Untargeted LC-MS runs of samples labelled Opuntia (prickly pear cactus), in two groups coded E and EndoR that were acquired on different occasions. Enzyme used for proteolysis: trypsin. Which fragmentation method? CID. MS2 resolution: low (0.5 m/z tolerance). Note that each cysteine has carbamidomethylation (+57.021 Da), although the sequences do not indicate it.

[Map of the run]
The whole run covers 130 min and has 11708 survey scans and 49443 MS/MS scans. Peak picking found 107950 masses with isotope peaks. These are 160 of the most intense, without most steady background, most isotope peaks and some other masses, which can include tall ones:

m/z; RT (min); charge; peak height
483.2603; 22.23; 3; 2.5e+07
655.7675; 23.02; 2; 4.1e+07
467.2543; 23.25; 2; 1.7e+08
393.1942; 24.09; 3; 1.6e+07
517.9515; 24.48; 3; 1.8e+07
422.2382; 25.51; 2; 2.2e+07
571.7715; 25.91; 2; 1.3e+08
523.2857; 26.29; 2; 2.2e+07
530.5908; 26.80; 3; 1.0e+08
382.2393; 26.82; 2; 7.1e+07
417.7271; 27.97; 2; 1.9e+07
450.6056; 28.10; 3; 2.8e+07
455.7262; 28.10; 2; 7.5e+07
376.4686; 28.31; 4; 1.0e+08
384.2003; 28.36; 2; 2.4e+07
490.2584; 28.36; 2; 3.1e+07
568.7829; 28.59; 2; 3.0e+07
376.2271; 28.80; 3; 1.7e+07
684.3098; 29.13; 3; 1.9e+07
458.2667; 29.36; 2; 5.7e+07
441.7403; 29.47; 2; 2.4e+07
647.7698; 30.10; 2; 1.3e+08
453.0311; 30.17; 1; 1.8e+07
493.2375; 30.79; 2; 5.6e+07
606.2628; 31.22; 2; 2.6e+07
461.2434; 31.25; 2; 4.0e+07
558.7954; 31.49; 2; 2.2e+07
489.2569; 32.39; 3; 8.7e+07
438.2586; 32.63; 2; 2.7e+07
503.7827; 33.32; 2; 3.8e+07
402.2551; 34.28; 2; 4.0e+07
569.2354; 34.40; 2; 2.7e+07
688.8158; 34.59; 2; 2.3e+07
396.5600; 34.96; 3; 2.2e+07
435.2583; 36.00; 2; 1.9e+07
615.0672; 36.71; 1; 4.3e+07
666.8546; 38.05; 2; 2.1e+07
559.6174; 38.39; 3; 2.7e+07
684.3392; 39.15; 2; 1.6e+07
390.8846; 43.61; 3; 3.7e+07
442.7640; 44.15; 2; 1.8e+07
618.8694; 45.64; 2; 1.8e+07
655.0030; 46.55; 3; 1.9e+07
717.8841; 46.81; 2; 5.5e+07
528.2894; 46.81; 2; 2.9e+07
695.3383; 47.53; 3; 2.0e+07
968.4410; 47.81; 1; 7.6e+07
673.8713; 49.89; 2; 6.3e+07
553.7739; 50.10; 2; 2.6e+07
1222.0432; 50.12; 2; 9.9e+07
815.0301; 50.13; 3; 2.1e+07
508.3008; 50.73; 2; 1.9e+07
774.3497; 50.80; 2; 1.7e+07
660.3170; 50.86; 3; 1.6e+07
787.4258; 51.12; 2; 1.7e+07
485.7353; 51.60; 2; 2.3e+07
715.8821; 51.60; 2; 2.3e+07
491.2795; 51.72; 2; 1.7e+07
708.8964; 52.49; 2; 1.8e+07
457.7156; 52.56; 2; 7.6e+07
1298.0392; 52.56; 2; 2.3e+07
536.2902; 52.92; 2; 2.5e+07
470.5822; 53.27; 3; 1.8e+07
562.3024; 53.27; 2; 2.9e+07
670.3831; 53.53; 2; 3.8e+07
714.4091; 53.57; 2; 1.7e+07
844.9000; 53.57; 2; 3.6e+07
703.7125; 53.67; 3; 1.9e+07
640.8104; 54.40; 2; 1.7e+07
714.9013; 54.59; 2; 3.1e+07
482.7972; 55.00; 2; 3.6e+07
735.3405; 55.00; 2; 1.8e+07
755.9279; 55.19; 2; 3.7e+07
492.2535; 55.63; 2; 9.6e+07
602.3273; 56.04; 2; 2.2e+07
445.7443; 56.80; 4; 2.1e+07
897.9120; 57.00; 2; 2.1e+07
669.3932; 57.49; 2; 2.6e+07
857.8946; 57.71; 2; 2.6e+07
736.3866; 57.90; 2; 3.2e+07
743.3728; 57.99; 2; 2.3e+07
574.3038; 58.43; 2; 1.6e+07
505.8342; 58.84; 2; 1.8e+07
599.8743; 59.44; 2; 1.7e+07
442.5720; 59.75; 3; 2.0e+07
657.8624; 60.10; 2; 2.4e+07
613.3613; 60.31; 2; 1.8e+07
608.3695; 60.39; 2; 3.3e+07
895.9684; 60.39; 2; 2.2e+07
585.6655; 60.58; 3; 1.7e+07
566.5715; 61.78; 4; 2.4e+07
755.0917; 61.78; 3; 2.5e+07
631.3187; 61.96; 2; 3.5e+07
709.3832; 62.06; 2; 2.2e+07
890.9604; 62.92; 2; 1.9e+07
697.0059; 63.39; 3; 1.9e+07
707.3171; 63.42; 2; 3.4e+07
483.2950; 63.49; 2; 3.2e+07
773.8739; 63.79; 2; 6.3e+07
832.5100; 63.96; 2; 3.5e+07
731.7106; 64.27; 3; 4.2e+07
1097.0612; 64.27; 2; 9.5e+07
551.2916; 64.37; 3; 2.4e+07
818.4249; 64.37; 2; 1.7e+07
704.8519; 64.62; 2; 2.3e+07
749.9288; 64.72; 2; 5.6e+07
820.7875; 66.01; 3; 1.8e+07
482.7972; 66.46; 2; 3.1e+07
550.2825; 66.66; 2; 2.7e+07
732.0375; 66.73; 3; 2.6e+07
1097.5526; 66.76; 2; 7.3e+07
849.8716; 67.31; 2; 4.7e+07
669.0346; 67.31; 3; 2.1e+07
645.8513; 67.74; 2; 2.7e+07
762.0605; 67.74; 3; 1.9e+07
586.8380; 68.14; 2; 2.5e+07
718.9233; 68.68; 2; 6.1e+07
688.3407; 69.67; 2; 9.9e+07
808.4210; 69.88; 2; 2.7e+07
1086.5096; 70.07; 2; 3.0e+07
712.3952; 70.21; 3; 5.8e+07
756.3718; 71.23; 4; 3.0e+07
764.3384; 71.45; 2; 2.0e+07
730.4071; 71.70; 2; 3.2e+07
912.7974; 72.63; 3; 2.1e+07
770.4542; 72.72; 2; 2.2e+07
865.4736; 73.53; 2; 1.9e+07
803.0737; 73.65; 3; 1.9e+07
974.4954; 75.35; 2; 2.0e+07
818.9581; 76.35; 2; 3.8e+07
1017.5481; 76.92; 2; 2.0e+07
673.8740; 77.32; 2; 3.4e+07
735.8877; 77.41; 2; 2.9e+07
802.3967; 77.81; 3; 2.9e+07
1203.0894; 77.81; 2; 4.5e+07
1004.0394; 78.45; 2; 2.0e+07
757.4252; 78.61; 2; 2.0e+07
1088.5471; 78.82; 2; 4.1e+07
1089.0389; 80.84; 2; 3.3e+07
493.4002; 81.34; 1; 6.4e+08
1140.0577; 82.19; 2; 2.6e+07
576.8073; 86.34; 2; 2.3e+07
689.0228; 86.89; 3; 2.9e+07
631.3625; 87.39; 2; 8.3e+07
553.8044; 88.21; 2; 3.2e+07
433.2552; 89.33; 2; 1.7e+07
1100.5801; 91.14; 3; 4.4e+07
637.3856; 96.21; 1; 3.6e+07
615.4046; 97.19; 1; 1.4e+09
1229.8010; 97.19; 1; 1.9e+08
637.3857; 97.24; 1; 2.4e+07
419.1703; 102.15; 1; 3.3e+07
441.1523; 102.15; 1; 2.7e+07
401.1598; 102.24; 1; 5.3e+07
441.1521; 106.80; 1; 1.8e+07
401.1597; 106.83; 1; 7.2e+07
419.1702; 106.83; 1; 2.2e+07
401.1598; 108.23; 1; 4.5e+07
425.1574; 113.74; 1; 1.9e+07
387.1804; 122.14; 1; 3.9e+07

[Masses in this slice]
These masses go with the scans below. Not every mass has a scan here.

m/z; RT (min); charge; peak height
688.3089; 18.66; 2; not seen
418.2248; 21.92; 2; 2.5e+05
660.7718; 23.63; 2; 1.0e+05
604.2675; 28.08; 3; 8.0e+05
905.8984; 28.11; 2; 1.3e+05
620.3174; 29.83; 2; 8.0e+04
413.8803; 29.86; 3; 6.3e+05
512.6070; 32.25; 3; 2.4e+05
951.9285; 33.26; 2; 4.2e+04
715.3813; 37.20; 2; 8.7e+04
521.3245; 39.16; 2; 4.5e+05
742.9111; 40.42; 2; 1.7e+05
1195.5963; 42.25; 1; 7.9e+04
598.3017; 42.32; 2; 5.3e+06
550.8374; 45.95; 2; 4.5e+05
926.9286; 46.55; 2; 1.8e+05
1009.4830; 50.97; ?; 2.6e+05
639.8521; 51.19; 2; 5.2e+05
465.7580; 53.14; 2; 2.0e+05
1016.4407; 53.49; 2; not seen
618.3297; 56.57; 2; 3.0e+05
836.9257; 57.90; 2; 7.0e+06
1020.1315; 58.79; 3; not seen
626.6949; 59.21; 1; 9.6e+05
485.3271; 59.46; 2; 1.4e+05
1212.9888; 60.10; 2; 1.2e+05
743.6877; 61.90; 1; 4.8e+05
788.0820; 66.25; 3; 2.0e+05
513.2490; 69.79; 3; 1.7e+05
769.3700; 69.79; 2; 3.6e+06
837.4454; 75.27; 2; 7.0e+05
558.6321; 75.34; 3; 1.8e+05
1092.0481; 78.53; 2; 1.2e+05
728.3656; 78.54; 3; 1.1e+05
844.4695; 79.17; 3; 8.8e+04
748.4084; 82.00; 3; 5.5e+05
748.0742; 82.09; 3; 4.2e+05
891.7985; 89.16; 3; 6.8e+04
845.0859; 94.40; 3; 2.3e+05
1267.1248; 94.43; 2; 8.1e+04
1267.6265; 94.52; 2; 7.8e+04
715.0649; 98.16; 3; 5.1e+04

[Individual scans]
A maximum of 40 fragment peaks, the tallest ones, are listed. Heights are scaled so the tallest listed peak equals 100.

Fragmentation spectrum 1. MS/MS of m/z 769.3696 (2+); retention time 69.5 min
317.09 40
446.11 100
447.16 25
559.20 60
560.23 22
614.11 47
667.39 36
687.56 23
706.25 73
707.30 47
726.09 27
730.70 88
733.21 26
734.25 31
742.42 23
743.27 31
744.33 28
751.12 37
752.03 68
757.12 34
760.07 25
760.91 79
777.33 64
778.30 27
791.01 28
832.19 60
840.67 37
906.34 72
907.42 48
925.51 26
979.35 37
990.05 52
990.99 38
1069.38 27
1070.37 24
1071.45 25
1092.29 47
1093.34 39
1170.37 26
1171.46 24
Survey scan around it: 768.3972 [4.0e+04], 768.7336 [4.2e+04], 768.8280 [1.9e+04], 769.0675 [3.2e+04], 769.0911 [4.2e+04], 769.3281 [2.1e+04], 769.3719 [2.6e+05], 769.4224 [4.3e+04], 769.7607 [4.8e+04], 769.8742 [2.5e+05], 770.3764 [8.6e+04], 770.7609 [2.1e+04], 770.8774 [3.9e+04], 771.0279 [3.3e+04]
Best match: GFYTYEAFIEAAR (confidence 0.99)
Peak assignments:
y3 317.09
y4 446.11
y5 559.20
y6 706.25
y7 777.33
y8 906.34
y9 1069.38
y10 1170.37
y11++ 667.39
b7 832.19
b8 979.35
b9 1092.29
b5-H2O 614.11
a6 733.21
precursor-H2O++ 760.07
y4 isotope 447.16
y5 isotope 560.23
y7 isotope 778.30
y8 isotope 907.42
b9 isotope 1093.34

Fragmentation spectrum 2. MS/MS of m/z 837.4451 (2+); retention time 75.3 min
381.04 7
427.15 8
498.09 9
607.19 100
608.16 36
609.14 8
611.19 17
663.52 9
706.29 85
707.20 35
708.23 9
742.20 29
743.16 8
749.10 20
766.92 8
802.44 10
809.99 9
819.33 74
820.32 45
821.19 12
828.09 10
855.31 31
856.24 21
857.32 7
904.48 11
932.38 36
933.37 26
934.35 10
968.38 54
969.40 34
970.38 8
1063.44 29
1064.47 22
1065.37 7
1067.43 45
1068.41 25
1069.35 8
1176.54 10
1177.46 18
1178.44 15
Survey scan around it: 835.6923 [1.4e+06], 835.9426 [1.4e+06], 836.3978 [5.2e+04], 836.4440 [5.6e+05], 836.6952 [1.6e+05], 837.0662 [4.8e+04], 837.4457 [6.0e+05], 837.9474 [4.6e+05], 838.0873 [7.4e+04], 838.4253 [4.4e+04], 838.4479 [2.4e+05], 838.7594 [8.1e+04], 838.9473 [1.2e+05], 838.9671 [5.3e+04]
Best match: APEEALMILVPEAYK (confidence 0.99)
Peak assignments:
y3 381.04
y5 607.19
y6 706.29
y7 819.33
y8 932.38
y9 1063.44
y10 1176.54
b4 427.15
b5 498.09
b6 611.19
b7 742.20
b8 855.31
b9 968.38
b10 1067.43
y5 isotope 608.16
y6 isotope 707.20
b7 isotope 743.16
y7 isotope 820.32
b8 isotope 856.24
y8 isotope 933.37
b9 isotope 969.40
y9 isotope 1064.47
b10 isotope 1068.41

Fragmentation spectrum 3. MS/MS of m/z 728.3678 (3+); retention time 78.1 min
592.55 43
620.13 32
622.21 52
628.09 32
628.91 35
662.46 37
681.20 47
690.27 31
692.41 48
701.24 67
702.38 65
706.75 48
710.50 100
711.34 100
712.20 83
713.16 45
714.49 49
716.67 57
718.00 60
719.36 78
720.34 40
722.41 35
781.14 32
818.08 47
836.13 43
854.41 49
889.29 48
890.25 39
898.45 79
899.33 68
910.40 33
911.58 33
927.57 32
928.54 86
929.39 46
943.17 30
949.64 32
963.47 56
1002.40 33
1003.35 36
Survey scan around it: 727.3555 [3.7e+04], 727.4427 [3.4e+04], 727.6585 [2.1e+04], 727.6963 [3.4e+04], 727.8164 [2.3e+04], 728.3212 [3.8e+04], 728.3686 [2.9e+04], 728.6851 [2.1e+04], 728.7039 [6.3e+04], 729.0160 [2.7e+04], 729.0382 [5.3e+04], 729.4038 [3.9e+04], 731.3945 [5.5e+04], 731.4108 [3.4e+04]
Best match: GTVAFSAGLHGWAFTLSDFAK (confidence 0.85)
Peak assignments:
y8 928.54
y12++ 690.27
y16++ 854.41
y18++ 963.47
y8 isotope 929.39

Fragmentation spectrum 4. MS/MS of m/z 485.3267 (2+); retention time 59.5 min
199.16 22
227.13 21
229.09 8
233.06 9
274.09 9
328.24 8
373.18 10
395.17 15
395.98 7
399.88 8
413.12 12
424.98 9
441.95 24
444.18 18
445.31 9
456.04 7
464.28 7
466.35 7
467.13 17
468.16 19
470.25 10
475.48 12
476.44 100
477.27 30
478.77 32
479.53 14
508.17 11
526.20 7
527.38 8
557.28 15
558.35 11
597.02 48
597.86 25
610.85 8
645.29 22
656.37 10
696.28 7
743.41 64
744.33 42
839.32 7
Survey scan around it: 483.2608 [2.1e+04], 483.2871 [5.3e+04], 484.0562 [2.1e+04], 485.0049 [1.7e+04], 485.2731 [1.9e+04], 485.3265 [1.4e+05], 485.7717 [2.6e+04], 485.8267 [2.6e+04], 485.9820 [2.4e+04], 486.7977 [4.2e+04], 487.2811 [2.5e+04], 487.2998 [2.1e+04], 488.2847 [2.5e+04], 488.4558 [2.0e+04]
Best match: LLSVLAVVR (confidence 0.99)
Peak assignments:
y2 274.09
y3 373.18
y4 444.18
y5 557.28
y6 656.37
y7 743.41
b2 227.13
b4 413.12
b5 526.20
b7 696.28
y8-NH3 839.32
b4-H2O 395.17
a2 199.16
precursor-H2O++ 476.44

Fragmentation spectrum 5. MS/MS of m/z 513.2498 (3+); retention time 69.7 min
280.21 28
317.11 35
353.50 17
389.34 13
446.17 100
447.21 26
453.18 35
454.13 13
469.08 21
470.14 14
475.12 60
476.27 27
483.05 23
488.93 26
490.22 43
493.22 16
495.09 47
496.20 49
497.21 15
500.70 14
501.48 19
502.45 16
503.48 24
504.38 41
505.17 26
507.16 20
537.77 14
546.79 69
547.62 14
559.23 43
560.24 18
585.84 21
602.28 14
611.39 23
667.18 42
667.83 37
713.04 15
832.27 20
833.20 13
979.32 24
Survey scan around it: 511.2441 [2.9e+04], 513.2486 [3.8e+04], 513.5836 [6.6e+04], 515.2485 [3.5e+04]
Same neutral mass as scan 1, at another charge and at about the same time. The peaks in common include scan 1's b7, b8, y3, y4, y5 and y11++.
Best match: GFYTYEAFIEAAR (confidence 0.99)
Peak assignments:
y3 317.11
y4 446.17
y5 559.23
y5++ 280.21
y6++ 353.50
y7++ 389.34
y10++ 585.84
y11++ 667.18
b4 469.08
b7 832.27
b8 979.32
b8++ 490.22
b9++ 546.79
b10++ 611.39
b9-H2O++ 537.77
b10-H2O++ 602.28
precursor-H2O+++ 507.16
y4 isotope 447.21
y5 isotope 560.24
b7 isotope 833.20

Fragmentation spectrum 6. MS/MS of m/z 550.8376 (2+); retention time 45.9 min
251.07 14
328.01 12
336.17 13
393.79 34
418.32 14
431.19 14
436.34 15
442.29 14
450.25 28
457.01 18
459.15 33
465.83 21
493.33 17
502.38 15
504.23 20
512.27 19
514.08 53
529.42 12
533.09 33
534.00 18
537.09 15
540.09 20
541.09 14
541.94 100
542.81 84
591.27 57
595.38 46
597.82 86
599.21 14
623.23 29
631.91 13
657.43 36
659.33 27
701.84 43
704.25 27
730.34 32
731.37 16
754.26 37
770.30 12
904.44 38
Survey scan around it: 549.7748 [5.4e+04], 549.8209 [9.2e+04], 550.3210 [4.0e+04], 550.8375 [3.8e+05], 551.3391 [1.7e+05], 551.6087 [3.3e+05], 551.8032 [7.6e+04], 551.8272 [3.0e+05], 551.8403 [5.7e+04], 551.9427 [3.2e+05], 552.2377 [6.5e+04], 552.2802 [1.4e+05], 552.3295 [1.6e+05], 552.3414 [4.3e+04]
Best match: LGSIAIQSALK (confidence 0.99)
Peak assignments:
y4 418.32
y6 659.33
y7 730.34
y9++ 465.83
b5 442.29
b8 770.30
precursor-H2O++ 541.94
y7 isotope 731.37

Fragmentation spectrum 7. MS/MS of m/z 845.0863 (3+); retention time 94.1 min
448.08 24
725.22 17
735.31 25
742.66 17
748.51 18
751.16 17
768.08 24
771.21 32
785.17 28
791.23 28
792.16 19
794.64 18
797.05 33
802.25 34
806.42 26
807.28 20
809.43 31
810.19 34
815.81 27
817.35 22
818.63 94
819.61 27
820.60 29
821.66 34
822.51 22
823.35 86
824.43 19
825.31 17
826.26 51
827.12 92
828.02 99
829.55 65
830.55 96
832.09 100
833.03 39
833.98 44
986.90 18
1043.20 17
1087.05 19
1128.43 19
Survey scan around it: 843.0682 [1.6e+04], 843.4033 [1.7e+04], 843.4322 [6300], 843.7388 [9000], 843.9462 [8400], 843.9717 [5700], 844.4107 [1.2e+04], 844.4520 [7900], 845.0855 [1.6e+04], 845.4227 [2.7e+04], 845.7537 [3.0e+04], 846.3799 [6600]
Best match: NLDETVLDEVIEVSSEEAIETAK (confidence 0.60)
Peak assignments:
y4 448.08
y15++ 817.35
b10 1128.43
b13++ 735.31
b18++ 986.90
y20-H2O++ 1087.05

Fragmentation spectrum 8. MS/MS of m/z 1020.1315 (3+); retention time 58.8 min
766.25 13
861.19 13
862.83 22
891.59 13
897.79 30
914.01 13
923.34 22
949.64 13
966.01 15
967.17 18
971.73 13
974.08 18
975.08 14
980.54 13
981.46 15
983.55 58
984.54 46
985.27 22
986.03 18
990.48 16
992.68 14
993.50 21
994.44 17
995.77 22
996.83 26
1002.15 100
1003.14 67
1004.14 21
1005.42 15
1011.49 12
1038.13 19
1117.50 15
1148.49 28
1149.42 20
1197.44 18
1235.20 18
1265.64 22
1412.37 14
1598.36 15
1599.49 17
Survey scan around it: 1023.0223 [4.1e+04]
Best match: ELESNVNHVANEEHGDMFMLEASDIAR with an M+1 precursor (confidence 0.45)
Peak assignments:
y9 1005.42
b8 923.34
y11-H2O 1265.64
y17-H2O++ 974.08

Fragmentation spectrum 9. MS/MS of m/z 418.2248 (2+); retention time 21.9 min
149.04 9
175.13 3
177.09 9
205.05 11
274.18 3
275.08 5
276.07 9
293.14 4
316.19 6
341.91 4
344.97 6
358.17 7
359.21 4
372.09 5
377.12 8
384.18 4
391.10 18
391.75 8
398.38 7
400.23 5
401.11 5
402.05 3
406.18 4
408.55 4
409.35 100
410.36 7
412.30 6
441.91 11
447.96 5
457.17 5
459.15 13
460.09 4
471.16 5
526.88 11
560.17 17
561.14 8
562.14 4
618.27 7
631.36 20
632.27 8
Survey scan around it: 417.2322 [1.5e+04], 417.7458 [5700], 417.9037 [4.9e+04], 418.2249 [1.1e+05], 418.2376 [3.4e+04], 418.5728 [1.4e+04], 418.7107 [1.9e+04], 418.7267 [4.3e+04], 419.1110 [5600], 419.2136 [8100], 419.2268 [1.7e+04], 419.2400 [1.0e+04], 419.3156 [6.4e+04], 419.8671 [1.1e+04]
Best match: GFATGQVR (confidence 0.99)
Peak assignments:
y1 175.13
y2 274.18
y4 459.15
y5 560.17
y6 631.36
b2 205.05
b3 276.07
b4 377.12
y3-H2O 384.18
a2 177.09
a5 406.18
precursor-H2O++ 409.35
y4 isotope 460.09
y5 isotope 561.14
y6 isotope 632.27

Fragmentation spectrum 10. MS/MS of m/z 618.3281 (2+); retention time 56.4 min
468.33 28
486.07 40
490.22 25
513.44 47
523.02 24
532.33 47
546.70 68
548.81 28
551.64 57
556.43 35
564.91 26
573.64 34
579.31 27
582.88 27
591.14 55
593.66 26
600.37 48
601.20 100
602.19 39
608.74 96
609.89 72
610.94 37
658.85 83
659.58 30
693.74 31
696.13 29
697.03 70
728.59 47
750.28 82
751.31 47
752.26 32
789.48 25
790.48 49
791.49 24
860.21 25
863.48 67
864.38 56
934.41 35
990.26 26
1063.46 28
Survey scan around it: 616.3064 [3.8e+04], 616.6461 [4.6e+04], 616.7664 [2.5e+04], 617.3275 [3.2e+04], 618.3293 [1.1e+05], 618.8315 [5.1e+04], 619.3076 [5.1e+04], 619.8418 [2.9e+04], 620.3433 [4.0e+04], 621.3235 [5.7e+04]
Best match: TAEAIDEFLVK (confidence 0.75)
Peak assignments:
y6 750.28
y7 863.48
y8 934.41
y9 1063.46
y9++ 532.33
b5 486.07
b6 601.20
b9 990.26
b6 isotope 602.19
y6 isotope 751.31

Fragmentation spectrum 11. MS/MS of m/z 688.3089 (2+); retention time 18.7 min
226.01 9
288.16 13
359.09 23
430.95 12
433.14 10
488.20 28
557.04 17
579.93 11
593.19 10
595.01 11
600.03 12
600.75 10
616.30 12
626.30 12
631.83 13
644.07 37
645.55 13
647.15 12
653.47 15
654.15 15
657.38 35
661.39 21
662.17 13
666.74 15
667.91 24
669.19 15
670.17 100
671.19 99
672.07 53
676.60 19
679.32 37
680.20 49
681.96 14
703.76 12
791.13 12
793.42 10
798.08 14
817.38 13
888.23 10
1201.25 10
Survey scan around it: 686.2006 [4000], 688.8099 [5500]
Best match: GEENENSQEAIR (confidence 0.99)
Peak assignments:
y3 359.09
y4 488.20
y5 616.30
y7 817.38
b8 888.23
b11 1201.25
y2 or a3 288.16
precursor-H2O++ 679.32
precursor-NH3++ 680.20

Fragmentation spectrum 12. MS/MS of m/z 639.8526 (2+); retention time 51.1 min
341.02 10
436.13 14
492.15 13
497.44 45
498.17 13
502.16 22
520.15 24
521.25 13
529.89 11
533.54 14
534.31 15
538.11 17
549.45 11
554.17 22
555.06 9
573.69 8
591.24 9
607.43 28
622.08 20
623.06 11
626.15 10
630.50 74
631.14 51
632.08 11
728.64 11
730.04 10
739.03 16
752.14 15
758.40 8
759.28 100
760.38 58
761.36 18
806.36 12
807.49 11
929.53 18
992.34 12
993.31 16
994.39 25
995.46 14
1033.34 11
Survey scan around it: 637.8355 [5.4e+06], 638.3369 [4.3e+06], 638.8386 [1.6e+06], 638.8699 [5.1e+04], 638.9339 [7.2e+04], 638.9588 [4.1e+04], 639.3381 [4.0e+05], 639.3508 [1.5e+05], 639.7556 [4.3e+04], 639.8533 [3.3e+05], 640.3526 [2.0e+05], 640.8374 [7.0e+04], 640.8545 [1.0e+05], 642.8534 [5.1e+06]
Best match: YGEGLPLITTSK (confidence 0.70)
Peak assignments:
y4 436.13
y7 759.28
y9 929.53
y10++ 529.89
b5 520.15
b5-H2O 502.16
a5 492.15
y5 or y11-H2O++ 549.45
precursor-H2O++ 630.50
y7 isotope 760.38

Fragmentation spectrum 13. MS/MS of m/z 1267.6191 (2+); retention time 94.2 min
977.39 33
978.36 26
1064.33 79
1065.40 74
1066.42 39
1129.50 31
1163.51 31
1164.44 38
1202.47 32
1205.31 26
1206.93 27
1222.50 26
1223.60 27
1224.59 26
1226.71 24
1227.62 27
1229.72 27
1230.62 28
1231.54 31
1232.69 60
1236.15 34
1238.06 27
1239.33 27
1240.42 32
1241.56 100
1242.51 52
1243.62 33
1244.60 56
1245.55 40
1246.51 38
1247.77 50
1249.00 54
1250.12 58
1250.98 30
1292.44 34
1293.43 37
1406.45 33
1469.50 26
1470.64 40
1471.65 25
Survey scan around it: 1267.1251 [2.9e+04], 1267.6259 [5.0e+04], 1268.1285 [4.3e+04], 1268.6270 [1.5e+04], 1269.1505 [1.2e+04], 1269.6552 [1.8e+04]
Best match: unknown

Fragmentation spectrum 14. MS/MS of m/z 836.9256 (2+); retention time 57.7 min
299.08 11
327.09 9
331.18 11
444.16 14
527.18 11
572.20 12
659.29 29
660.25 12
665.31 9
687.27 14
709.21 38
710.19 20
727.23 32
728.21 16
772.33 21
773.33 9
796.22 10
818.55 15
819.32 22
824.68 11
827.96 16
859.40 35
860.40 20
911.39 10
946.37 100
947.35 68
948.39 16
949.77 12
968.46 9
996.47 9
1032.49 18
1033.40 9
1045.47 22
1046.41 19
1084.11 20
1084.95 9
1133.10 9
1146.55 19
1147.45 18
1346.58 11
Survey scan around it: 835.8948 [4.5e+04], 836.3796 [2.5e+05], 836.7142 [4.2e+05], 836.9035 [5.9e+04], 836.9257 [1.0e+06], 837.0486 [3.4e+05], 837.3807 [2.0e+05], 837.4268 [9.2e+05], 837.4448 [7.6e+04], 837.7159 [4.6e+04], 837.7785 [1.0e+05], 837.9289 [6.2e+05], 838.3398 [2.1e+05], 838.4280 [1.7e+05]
Best match: YYAETVSSLNDVLAK (confidence 0.99)
Peak assignments:
y3 331.18
y6 659.29
y7 772.33
y8 859.40
y9 946.37
y10 1045.47
y11 1146.55
y13 1346.58
b2 327.09
b4 527.18
b6 727.23
b6-H2O 709.21
b7-H2O 796.22
b9-H2O 996.47
a2 299.08
precursor-H2O++ 827.96
y6 isotope 660.25
b6-H2O isotope 710.19
b6 isotope 728.21
y7 isotope 773.33
y8 isotope 860.40
y9 isotope 947.35

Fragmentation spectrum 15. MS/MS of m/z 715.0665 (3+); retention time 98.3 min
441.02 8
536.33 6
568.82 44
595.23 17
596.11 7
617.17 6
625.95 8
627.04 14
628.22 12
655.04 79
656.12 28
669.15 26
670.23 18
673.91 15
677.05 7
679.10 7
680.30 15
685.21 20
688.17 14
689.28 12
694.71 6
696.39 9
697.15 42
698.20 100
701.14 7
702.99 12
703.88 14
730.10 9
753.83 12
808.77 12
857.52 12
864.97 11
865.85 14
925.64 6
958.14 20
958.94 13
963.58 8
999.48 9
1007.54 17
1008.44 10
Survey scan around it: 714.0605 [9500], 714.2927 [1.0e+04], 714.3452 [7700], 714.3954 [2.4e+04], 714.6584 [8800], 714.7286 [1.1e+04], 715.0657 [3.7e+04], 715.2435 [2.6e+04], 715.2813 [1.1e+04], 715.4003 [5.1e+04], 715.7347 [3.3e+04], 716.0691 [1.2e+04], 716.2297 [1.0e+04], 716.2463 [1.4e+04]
Best match: DLGEIRPILPQLLDEFFK (confidence 0.99)
Peak assignments:
y5 685.21
y9++ 568.82
y13++ 808.77
y14++ 864.97
y16++ 958.14
y17+++ 677.05
b9 1007.54
b13++ 730.10
b16++ 925.64
b17++ 999.48
b9 isotope 1008.44

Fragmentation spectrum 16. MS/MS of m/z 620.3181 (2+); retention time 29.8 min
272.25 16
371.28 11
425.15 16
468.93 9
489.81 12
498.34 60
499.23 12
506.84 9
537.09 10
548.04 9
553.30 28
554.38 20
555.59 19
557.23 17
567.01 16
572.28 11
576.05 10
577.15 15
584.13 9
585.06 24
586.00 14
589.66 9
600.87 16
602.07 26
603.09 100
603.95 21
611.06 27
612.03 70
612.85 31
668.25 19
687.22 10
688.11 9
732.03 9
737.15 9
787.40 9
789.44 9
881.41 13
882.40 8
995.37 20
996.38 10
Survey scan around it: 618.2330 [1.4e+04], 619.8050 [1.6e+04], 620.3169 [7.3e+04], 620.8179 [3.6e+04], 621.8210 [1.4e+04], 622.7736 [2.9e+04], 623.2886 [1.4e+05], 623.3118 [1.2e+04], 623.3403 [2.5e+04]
Best match: MLGGGGVDGAIHR (confidence 0.99)
Peak assignments:
y3 425.15
y5 553.30
y6 668.25
y9 881.41
y11 995.37
y11++ 498.34
b7 572.28
b8 687.22
y9 isotope 882.40
y11 isotope 996.38

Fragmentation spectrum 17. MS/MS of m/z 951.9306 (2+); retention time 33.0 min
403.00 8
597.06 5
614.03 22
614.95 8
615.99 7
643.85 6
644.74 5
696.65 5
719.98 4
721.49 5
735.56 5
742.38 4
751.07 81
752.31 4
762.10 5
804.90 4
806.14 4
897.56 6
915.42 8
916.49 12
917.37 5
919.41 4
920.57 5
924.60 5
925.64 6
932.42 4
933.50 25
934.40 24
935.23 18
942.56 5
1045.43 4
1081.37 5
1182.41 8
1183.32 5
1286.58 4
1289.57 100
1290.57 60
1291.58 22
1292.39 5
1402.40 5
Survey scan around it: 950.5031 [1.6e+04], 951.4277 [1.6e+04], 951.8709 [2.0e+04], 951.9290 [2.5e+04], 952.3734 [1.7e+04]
Best match: no confident match

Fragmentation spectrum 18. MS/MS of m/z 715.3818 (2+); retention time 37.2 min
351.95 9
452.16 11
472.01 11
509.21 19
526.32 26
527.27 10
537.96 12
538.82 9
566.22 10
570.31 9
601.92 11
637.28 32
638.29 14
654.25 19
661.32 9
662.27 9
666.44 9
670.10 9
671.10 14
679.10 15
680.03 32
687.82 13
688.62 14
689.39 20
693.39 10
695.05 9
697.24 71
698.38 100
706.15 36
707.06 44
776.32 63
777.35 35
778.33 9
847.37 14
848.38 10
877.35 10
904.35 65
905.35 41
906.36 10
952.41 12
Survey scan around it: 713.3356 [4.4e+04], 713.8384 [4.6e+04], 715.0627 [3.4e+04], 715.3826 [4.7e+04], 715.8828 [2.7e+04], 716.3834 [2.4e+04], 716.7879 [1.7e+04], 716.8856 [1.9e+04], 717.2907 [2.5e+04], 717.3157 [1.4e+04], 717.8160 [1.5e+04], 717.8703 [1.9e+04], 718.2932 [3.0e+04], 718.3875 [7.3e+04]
Best match: VQANIGAPQVNYR (confidence 0.99)
Peak assignments:
y3 452.16
y6 776.32
y7 847.37
y8 904.35
y11++ 601.92
b5 526.32
b7 654.25
y5-H2O 661.32
b5-NH3 509.21
b7-NH3 637.28
b6-NH3 or y10++ 566.22
precursor-H2O++ 706.15
b5 isotope 527.27
b7-NH3 isotope 638.29
y6 isotope 777.35
y8 isotope 905.35

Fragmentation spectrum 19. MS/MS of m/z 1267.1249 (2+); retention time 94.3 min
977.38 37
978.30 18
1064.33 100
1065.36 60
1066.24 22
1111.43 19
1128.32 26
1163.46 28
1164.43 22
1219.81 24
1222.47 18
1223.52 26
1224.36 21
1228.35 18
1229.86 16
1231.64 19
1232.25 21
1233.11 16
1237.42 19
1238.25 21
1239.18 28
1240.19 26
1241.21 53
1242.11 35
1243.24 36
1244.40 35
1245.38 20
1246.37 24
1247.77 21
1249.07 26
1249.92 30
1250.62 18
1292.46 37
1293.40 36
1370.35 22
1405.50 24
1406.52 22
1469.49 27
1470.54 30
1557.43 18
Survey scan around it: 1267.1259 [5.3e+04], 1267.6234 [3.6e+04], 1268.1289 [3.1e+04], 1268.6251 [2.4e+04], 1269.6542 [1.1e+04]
Best match: NLDETVLDEVIEVSSEEAIETAK (confidence 0.60)
Peak assignments:
y9 977.38
y10 1064.33
y11 1163.46
y12 1292.46
y13 1405.50
b10 1128.32
b11 1241.21
b12 1370.35
b13 1469.49
b10-NH3 1111.43
b11-H2O 1223.52
y9 isotope 978.30
y10 isotope 1065.36
y11 isotope 1164.43
b11-H2O isotope 1224.36
b11 isotope 1242.11
y12 isotope 1293.40
y13 isotope 1406.52
b13 isotope 1470.54

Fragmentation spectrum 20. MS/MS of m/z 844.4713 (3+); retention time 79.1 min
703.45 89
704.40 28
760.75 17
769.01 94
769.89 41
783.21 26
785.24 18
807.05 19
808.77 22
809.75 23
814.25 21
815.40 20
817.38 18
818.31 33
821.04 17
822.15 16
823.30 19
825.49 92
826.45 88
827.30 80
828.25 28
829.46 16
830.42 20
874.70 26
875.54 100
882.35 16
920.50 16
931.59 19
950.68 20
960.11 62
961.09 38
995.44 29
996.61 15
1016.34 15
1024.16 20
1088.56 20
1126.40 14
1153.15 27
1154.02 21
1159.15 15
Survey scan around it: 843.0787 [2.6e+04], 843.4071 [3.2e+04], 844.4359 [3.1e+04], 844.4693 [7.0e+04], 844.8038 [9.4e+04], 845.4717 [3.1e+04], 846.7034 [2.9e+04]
Best match: LIEEQGIVLMPGVQDALSAAIVHK (confidence 0.90)
Peak assignments:
y14++ 703.45
y15++ 769.01
y16++ 825.49
y18++ 931.59
y19++ 960.11
y20++ 1024.16
y21++ 1088.56
y22++ 1153.15
b7 783.21
b8 882.35
b9 995.44
b10 1126.40
b9 isotope 996.61

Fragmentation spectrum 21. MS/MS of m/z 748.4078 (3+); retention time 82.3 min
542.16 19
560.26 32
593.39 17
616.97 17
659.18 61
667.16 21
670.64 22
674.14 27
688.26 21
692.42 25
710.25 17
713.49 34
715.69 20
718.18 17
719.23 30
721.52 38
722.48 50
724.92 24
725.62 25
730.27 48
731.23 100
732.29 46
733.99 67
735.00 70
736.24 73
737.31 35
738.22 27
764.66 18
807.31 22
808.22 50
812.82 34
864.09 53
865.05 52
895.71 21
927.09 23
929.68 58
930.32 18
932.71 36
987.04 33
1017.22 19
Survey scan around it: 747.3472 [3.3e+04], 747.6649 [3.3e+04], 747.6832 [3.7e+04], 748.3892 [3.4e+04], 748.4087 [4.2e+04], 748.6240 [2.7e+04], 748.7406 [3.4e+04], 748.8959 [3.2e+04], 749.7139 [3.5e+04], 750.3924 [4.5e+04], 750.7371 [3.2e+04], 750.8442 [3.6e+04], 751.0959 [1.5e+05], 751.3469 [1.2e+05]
Best match: VGDIMIFPQSLLHFQVNVGK with an M+1 precursor (confidence 0.60)
Peak assignments:
y13++ 733.99
y14++ 807.31
y16++ 929.68
y15++ or b15++ 864.09

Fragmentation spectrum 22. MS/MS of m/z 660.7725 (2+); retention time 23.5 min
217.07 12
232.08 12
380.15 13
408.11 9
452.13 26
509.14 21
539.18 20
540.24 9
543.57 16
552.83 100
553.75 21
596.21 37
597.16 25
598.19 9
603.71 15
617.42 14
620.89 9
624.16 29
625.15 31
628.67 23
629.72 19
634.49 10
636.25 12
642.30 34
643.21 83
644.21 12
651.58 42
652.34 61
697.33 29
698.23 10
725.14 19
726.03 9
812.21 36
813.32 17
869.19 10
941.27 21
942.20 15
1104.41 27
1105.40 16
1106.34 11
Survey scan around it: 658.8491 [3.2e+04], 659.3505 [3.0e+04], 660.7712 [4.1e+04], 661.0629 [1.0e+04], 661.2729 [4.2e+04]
Best match: SEYEDTGSGYGR (confidence 0.99)
Peak assignments:
y2 232.08
y4 452.13
y5 539.18
y6 596.21
y7 697.33
y8 812.21
y9 941.27
y10 1104.41
y10++ 552.83
y11++ 617.42
b2 217.07
b3 380.15
b4 509.14
b5 624.16
b6 725.14
b8 869.19
precursor-H2O++ 651.58
y5 isotope 540.24
y7 isotope 698.23
b6 isotope 726.03
y8 isotope 813.32
y9 isotope 942.20
y10 isotope 1105.40

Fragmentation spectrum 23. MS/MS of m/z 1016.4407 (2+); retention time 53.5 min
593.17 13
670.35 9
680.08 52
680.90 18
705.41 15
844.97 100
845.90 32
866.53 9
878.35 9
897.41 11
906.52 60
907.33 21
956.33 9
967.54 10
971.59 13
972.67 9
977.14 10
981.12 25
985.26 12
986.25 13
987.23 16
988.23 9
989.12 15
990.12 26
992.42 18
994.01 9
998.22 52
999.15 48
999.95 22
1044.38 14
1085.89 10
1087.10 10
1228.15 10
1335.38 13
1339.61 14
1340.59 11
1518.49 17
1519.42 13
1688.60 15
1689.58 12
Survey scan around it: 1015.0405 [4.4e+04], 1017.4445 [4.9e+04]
Best match: GYPDTYSGFGSGYSPASYR (confidence 0.90)
Peak assignments:
y5 593.17
y6 680.08
y9 987.23
y10 1044.38
y13 1335.38
y17++ 906.52
y17-H2O++ 897.41
b15-H2O 1518.49
y6 isotope 680.90
b15-H2O isotope 1519.42

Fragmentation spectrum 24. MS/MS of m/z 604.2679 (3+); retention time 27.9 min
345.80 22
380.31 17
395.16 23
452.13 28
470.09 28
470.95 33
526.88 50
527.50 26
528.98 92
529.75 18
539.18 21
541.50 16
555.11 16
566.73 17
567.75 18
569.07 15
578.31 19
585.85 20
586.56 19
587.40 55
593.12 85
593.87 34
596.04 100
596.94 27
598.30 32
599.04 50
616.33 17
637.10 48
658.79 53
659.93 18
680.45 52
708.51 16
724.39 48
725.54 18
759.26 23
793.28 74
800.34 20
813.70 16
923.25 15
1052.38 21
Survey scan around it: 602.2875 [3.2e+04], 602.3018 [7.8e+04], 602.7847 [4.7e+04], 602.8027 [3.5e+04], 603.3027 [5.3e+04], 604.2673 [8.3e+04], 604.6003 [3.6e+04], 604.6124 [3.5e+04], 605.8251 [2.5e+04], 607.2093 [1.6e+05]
Best match: KSEYESAGAEYGSGYGR (confidence 0.99)
Peak assignments:
y3 395.16
y4 452.13
y5 539.18
y6 596.04
y7 759.26
y7++ 380.31
b6 724.39
b9 923.25
b10 1052.38
b10++ 526.88
b13++ 680.45
b12++ or b5 637.10
precursor-H2O+++ 598.30
y6 isotope 596.94
b6 isotope 725.54

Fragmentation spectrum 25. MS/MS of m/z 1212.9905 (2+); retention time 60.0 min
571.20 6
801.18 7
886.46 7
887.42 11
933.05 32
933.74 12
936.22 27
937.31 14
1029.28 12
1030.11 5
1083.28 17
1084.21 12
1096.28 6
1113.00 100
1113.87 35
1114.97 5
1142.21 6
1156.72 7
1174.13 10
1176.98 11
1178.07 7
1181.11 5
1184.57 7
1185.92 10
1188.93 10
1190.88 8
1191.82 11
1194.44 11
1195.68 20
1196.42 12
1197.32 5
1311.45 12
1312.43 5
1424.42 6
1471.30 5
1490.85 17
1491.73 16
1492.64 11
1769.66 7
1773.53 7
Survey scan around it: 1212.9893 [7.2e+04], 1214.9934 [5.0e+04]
Best match: EAPAGDDDDDLDLFGDETEEEK (confidence 0.90)
Peak assignments:
y8 936.22
y9 1083.28
y10 1196.42
y11 1311.45
y12 1424.42
y15 1769.66
y18++ 1029.28
y20++ 1113.00
b9 886.46
y16-H2O++ 933.74
b11-H2O 1096.28
b14-H2O 1471.30
b17-NH3 1773.53
y8 isotope 937.31
y9 isotope 1084.21
y10 isotope 1197.32
y11 isotope 1312.43

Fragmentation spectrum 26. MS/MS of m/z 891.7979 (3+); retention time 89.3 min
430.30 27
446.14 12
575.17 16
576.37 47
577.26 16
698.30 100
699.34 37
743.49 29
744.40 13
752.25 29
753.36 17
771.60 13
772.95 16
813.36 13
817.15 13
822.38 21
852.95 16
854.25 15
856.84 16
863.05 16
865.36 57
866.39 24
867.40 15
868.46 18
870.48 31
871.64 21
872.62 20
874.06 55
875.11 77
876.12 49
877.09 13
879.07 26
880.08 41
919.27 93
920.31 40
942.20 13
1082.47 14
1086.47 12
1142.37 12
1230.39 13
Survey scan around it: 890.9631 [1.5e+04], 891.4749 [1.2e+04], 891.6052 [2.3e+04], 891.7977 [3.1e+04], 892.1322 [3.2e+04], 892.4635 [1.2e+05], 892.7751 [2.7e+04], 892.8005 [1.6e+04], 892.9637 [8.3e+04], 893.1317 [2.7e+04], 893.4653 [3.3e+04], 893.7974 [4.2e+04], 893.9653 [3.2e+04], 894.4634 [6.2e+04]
Best match: unknown

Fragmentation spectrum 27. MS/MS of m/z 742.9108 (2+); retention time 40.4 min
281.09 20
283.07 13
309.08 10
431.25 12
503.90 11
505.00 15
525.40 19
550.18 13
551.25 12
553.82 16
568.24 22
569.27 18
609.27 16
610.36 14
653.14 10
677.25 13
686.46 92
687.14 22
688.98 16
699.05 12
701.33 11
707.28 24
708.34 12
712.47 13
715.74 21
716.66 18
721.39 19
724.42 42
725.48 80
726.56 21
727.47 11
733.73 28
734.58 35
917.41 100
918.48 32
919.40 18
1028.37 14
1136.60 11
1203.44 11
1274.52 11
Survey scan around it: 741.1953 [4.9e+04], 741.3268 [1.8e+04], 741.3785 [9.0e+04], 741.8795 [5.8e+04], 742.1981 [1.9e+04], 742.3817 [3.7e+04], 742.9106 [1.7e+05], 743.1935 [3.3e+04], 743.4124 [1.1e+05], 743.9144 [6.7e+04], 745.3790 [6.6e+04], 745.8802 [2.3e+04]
Best match: IPAGTQPGTTLVMAK (confidence 0.90)
Peak assignments:
y9 917.41
y12 1203.44
y13 1274.52
y14++ 686.46
b6 568.24
b12 1136.60
y4-NH3 431.25
b6-H2O 550.18
precursor-H2O++ 733.73
y9 isotope 918.48

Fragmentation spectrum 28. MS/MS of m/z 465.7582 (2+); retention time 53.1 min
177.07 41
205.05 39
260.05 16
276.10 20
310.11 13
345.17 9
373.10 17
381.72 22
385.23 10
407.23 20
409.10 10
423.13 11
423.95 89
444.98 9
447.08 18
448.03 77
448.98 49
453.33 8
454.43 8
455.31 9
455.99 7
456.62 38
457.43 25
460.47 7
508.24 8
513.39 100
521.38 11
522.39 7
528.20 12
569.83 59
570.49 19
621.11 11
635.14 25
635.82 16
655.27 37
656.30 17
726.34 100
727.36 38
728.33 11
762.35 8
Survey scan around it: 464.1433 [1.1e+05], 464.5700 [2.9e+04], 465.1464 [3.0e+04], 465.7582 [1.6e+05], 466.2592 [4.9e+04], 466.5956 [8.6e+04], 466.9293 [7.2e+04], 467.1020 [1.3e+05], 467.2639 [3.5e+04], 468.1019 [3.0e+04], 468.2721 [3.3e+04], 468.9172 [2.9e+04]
Best match: GFAFVVYK (confidence 0.99)
Peak assignments:
y2 310.11
y3 409.10
y4 508.24
y5 655.27
y6 726.34
b2 205.05
b3 276.10
b4 423.13
a2 177.07
precursor-H2O++ 456.62
y5 isotope 656.30
y6 isotope 727.36

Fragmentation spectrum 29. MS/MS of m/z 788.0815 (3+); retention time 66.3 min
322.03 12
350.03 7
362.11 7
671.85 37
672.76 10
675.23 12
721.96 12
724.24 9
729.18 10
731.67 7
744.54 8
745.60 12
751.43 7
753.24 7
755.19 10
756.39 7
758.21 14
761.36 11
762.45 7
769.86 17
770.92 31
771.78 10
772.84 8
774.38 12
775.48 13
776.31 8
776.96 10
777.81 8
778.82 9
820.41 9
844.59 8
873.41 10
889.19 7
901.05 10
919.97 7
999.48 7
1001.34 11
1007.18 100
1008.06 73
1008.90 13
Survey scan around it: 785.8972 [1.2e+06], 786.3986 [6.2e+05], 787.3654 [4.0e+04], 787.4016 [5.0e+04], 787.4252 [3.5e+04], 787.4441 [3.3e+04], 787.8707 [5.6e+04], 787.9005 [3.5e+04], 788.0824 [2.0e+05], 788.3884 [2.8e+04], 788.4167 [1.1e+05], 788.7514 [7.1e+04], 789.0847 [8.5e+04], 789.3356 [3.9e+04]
Best match: WYPTLEDGDNKGIVVLVTSQK (confidence 0.90)
Peak assignments:
y3 362.11
y6 675.23
y7 774.38
y8 873.41
y14++ 729.18
y19++ 1007.18
y19+++ 671.85
b2 350.03
b13++ 745.60
b15++ 844.59
b16++ 901.05
b18++ 1001.34
a2 322.03

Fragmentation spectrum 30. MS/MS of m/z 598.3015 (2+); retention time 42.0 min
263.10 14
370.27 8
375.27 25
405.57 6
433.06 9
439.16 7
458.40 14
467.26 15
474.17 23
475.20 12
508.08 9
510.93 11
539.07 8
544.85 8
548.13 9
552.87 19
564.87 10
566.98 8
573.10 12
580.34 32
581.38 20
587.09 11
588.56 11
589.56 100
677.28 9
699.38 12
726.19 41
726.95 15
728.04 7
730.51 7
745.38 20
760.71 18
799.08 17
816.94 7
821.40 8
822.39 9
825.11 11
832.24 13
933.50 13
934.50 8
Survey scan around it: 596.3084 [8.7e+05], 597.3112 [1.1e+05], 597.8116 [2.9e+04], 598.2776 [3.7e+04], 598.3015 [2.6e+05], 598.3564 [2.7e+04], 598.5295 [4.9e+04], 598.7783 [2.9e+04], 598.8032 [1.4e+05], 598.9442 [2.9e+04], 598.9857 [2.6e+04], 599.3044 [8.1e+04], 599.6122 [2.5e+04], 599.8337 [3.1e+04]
Best match: FDTSN[Deamidated]GVVSIR (confidence 0.95)
Peak assignments:
y3 375.27
y4 474.17
y5 573.10
y7 745.38
y8 832.24
y9 933.50
y9++ 467.26
b2 263.10
b8 821.40
b4-H2O 433.06
b5-H2O 548.13
precursor-H2O++ 589.56
y9 isotope 934.50

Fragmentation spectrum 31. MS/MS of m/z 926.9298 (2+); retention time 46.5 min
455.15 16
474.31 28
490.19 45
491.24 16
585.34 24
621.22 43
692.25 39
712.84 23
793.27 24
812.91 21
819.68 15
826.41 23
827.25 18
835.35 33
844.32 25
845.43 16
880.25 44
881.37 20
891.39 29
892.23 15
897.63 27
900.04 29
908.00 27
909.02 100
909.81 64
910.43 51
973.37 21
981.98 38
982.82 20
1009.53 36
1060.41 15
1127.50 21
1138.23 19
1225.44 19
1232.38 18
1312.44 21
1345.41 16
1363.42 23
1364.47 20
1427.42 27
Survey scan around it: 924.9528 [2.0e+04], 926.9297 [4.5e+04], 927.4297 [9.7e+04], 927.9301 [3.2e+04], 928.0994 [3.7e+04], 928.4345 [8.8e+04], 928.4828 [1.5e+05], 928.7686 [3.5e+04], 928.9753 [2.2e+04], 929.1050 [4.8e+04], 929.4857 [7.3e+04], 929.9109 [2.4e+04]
Best match: ALQLDSSEESTAMDVEK (confidence 0.99)
Peak assignments:
y4 490.19
y5 621.22
y6 692.25
y7 793.27
y8 880.25
y9 1009.53
y11 1225.44
y12 1312.44
y13 1427.42
y15++ 835.35
y16++ 891.39
b8 844.32
b9 973.37
b10 1060.41
b12 1232.38
b13 1363.42
y4 isotope 491.24
b8 isotope 845.43
y8 isotope 881.37
b13 isotope 1364.47

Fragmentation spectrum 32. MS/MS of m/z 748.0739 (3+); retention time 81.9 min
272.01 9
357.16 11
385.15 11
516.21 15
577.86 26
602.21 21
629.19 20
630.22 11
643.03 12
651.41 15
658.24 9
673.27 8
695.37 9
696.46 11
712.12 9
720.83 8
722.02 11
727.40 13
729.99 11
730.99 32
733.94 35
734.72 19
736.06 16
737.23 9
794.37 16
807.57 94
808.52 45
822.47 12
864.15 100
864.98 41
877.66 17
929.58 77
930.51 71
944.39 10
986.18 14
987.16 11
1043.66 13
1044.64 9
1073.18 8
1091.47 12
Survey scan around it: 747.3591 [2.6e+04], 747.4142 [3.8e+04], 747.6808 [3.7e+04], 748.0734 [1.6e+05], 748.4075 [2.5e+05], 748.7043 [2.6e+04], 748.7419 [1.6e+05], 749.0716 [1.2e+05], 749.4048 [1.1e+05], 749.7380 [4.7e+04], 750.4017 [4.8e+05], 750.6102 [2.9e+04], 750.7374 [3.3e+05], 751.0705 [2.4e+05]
Best match: VGDIMIFPQSLLHFQVNVGK (confidence 0.90)
Peak assignments:
y10++ 577.86
y13++ 733.94
y14++ 807.57
y16++ 929.58
y17++ 986.18
y18++ 1043.66
b3 272.01
b4 385.15
b6 629.19
a4 357.16
y5 or b5 516.21
y15++ or b15++ 864.15
b6 isotope 630.22

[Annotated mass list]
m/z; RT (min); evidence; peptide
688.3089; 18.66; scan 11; GEENENSQEAIR
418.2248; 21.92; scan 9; GFATGQVR
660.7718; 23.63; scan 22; SEYEDTGSGYGR
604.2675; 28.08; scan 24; KSEYESAGAEYGSGYGR
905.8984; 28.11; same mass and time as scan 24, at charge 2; KSEYESAGAEYGSGYGR
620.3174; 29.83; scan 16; MLGGGGVDGAIHR
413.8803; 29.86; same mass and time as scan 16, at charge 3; MLGGGGVDGAIHR
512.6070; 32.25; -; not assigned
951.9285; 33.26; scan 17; not assigned
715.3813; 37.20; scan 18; VQANIGAPQVNYR
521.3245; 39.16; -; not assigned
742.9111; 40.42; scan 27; IPAGTQPGTTLVMAK
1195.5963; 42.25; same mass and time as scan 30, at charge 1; FDTSN[Deamidated]GVVSIR
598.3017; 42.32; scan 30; FDTSN[Deamidated]GVVSIR
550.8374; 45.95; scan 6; LGSIAIQSALK
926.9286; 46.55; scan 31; ALQLDSSEESTAMDVEK
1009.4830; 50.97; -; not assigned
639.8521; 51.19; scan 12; YGEGLPLITTSK (uncertain)
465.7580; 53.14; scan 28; GFAFVVYK
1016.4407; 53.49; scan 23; GYPDTYSGFGSGYSPASYR
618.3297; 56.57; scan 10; TAEAIDEFLVK (uncertain)
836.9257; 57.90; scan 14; YYAETVSSLNDVLAK
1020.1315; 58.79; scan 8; ELESNVNHVANEEHGDMFMLEASDIAR with an M+1 precursor (only a guess)
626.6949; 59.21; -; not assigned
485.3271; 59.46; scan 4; LLSVLAVVR
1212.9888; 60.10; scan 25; EAPAGDDDDDLDLFGDETEEEK
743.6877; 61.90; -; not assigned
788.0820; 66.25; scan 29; WYPTLEDGDNKGIVVLVTSQK
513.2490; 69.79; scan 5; GFYTYEAFIEAAR
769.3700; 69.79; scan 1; GFYTYEAFIEAAR
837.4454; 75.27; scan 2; APEEALMILVPEAYK
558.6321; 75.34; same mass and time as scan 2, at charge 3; APEEALMILVPEAYK
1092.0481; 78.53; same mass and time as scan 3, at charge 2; GTVAFSAGLHGWAFTLSDFAK
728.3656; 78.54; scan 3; GTVAFSAGLHGWAFTLSDFAK
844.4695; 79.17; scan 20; LIEEQGIVLMPGVQDALSAAIVHK
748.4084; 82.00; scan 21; VGDIMIFPQSLLHFQVNVGK with an M+1 precursor (uncertain)
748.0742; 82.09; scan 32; VGDIMIFPQSLLHFQVNVGK
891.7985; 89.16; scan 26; not assigned
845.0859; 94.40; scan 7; NLDETVLDEVIEVSSEEAIETAK (uncertain)
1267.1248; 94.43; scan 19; NLDETVLDEVIEVSSEEAIETAK (uncertain)
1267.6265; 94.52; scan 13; not assigned
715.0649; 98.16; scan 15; DLGEIRPILPQLLDEFFK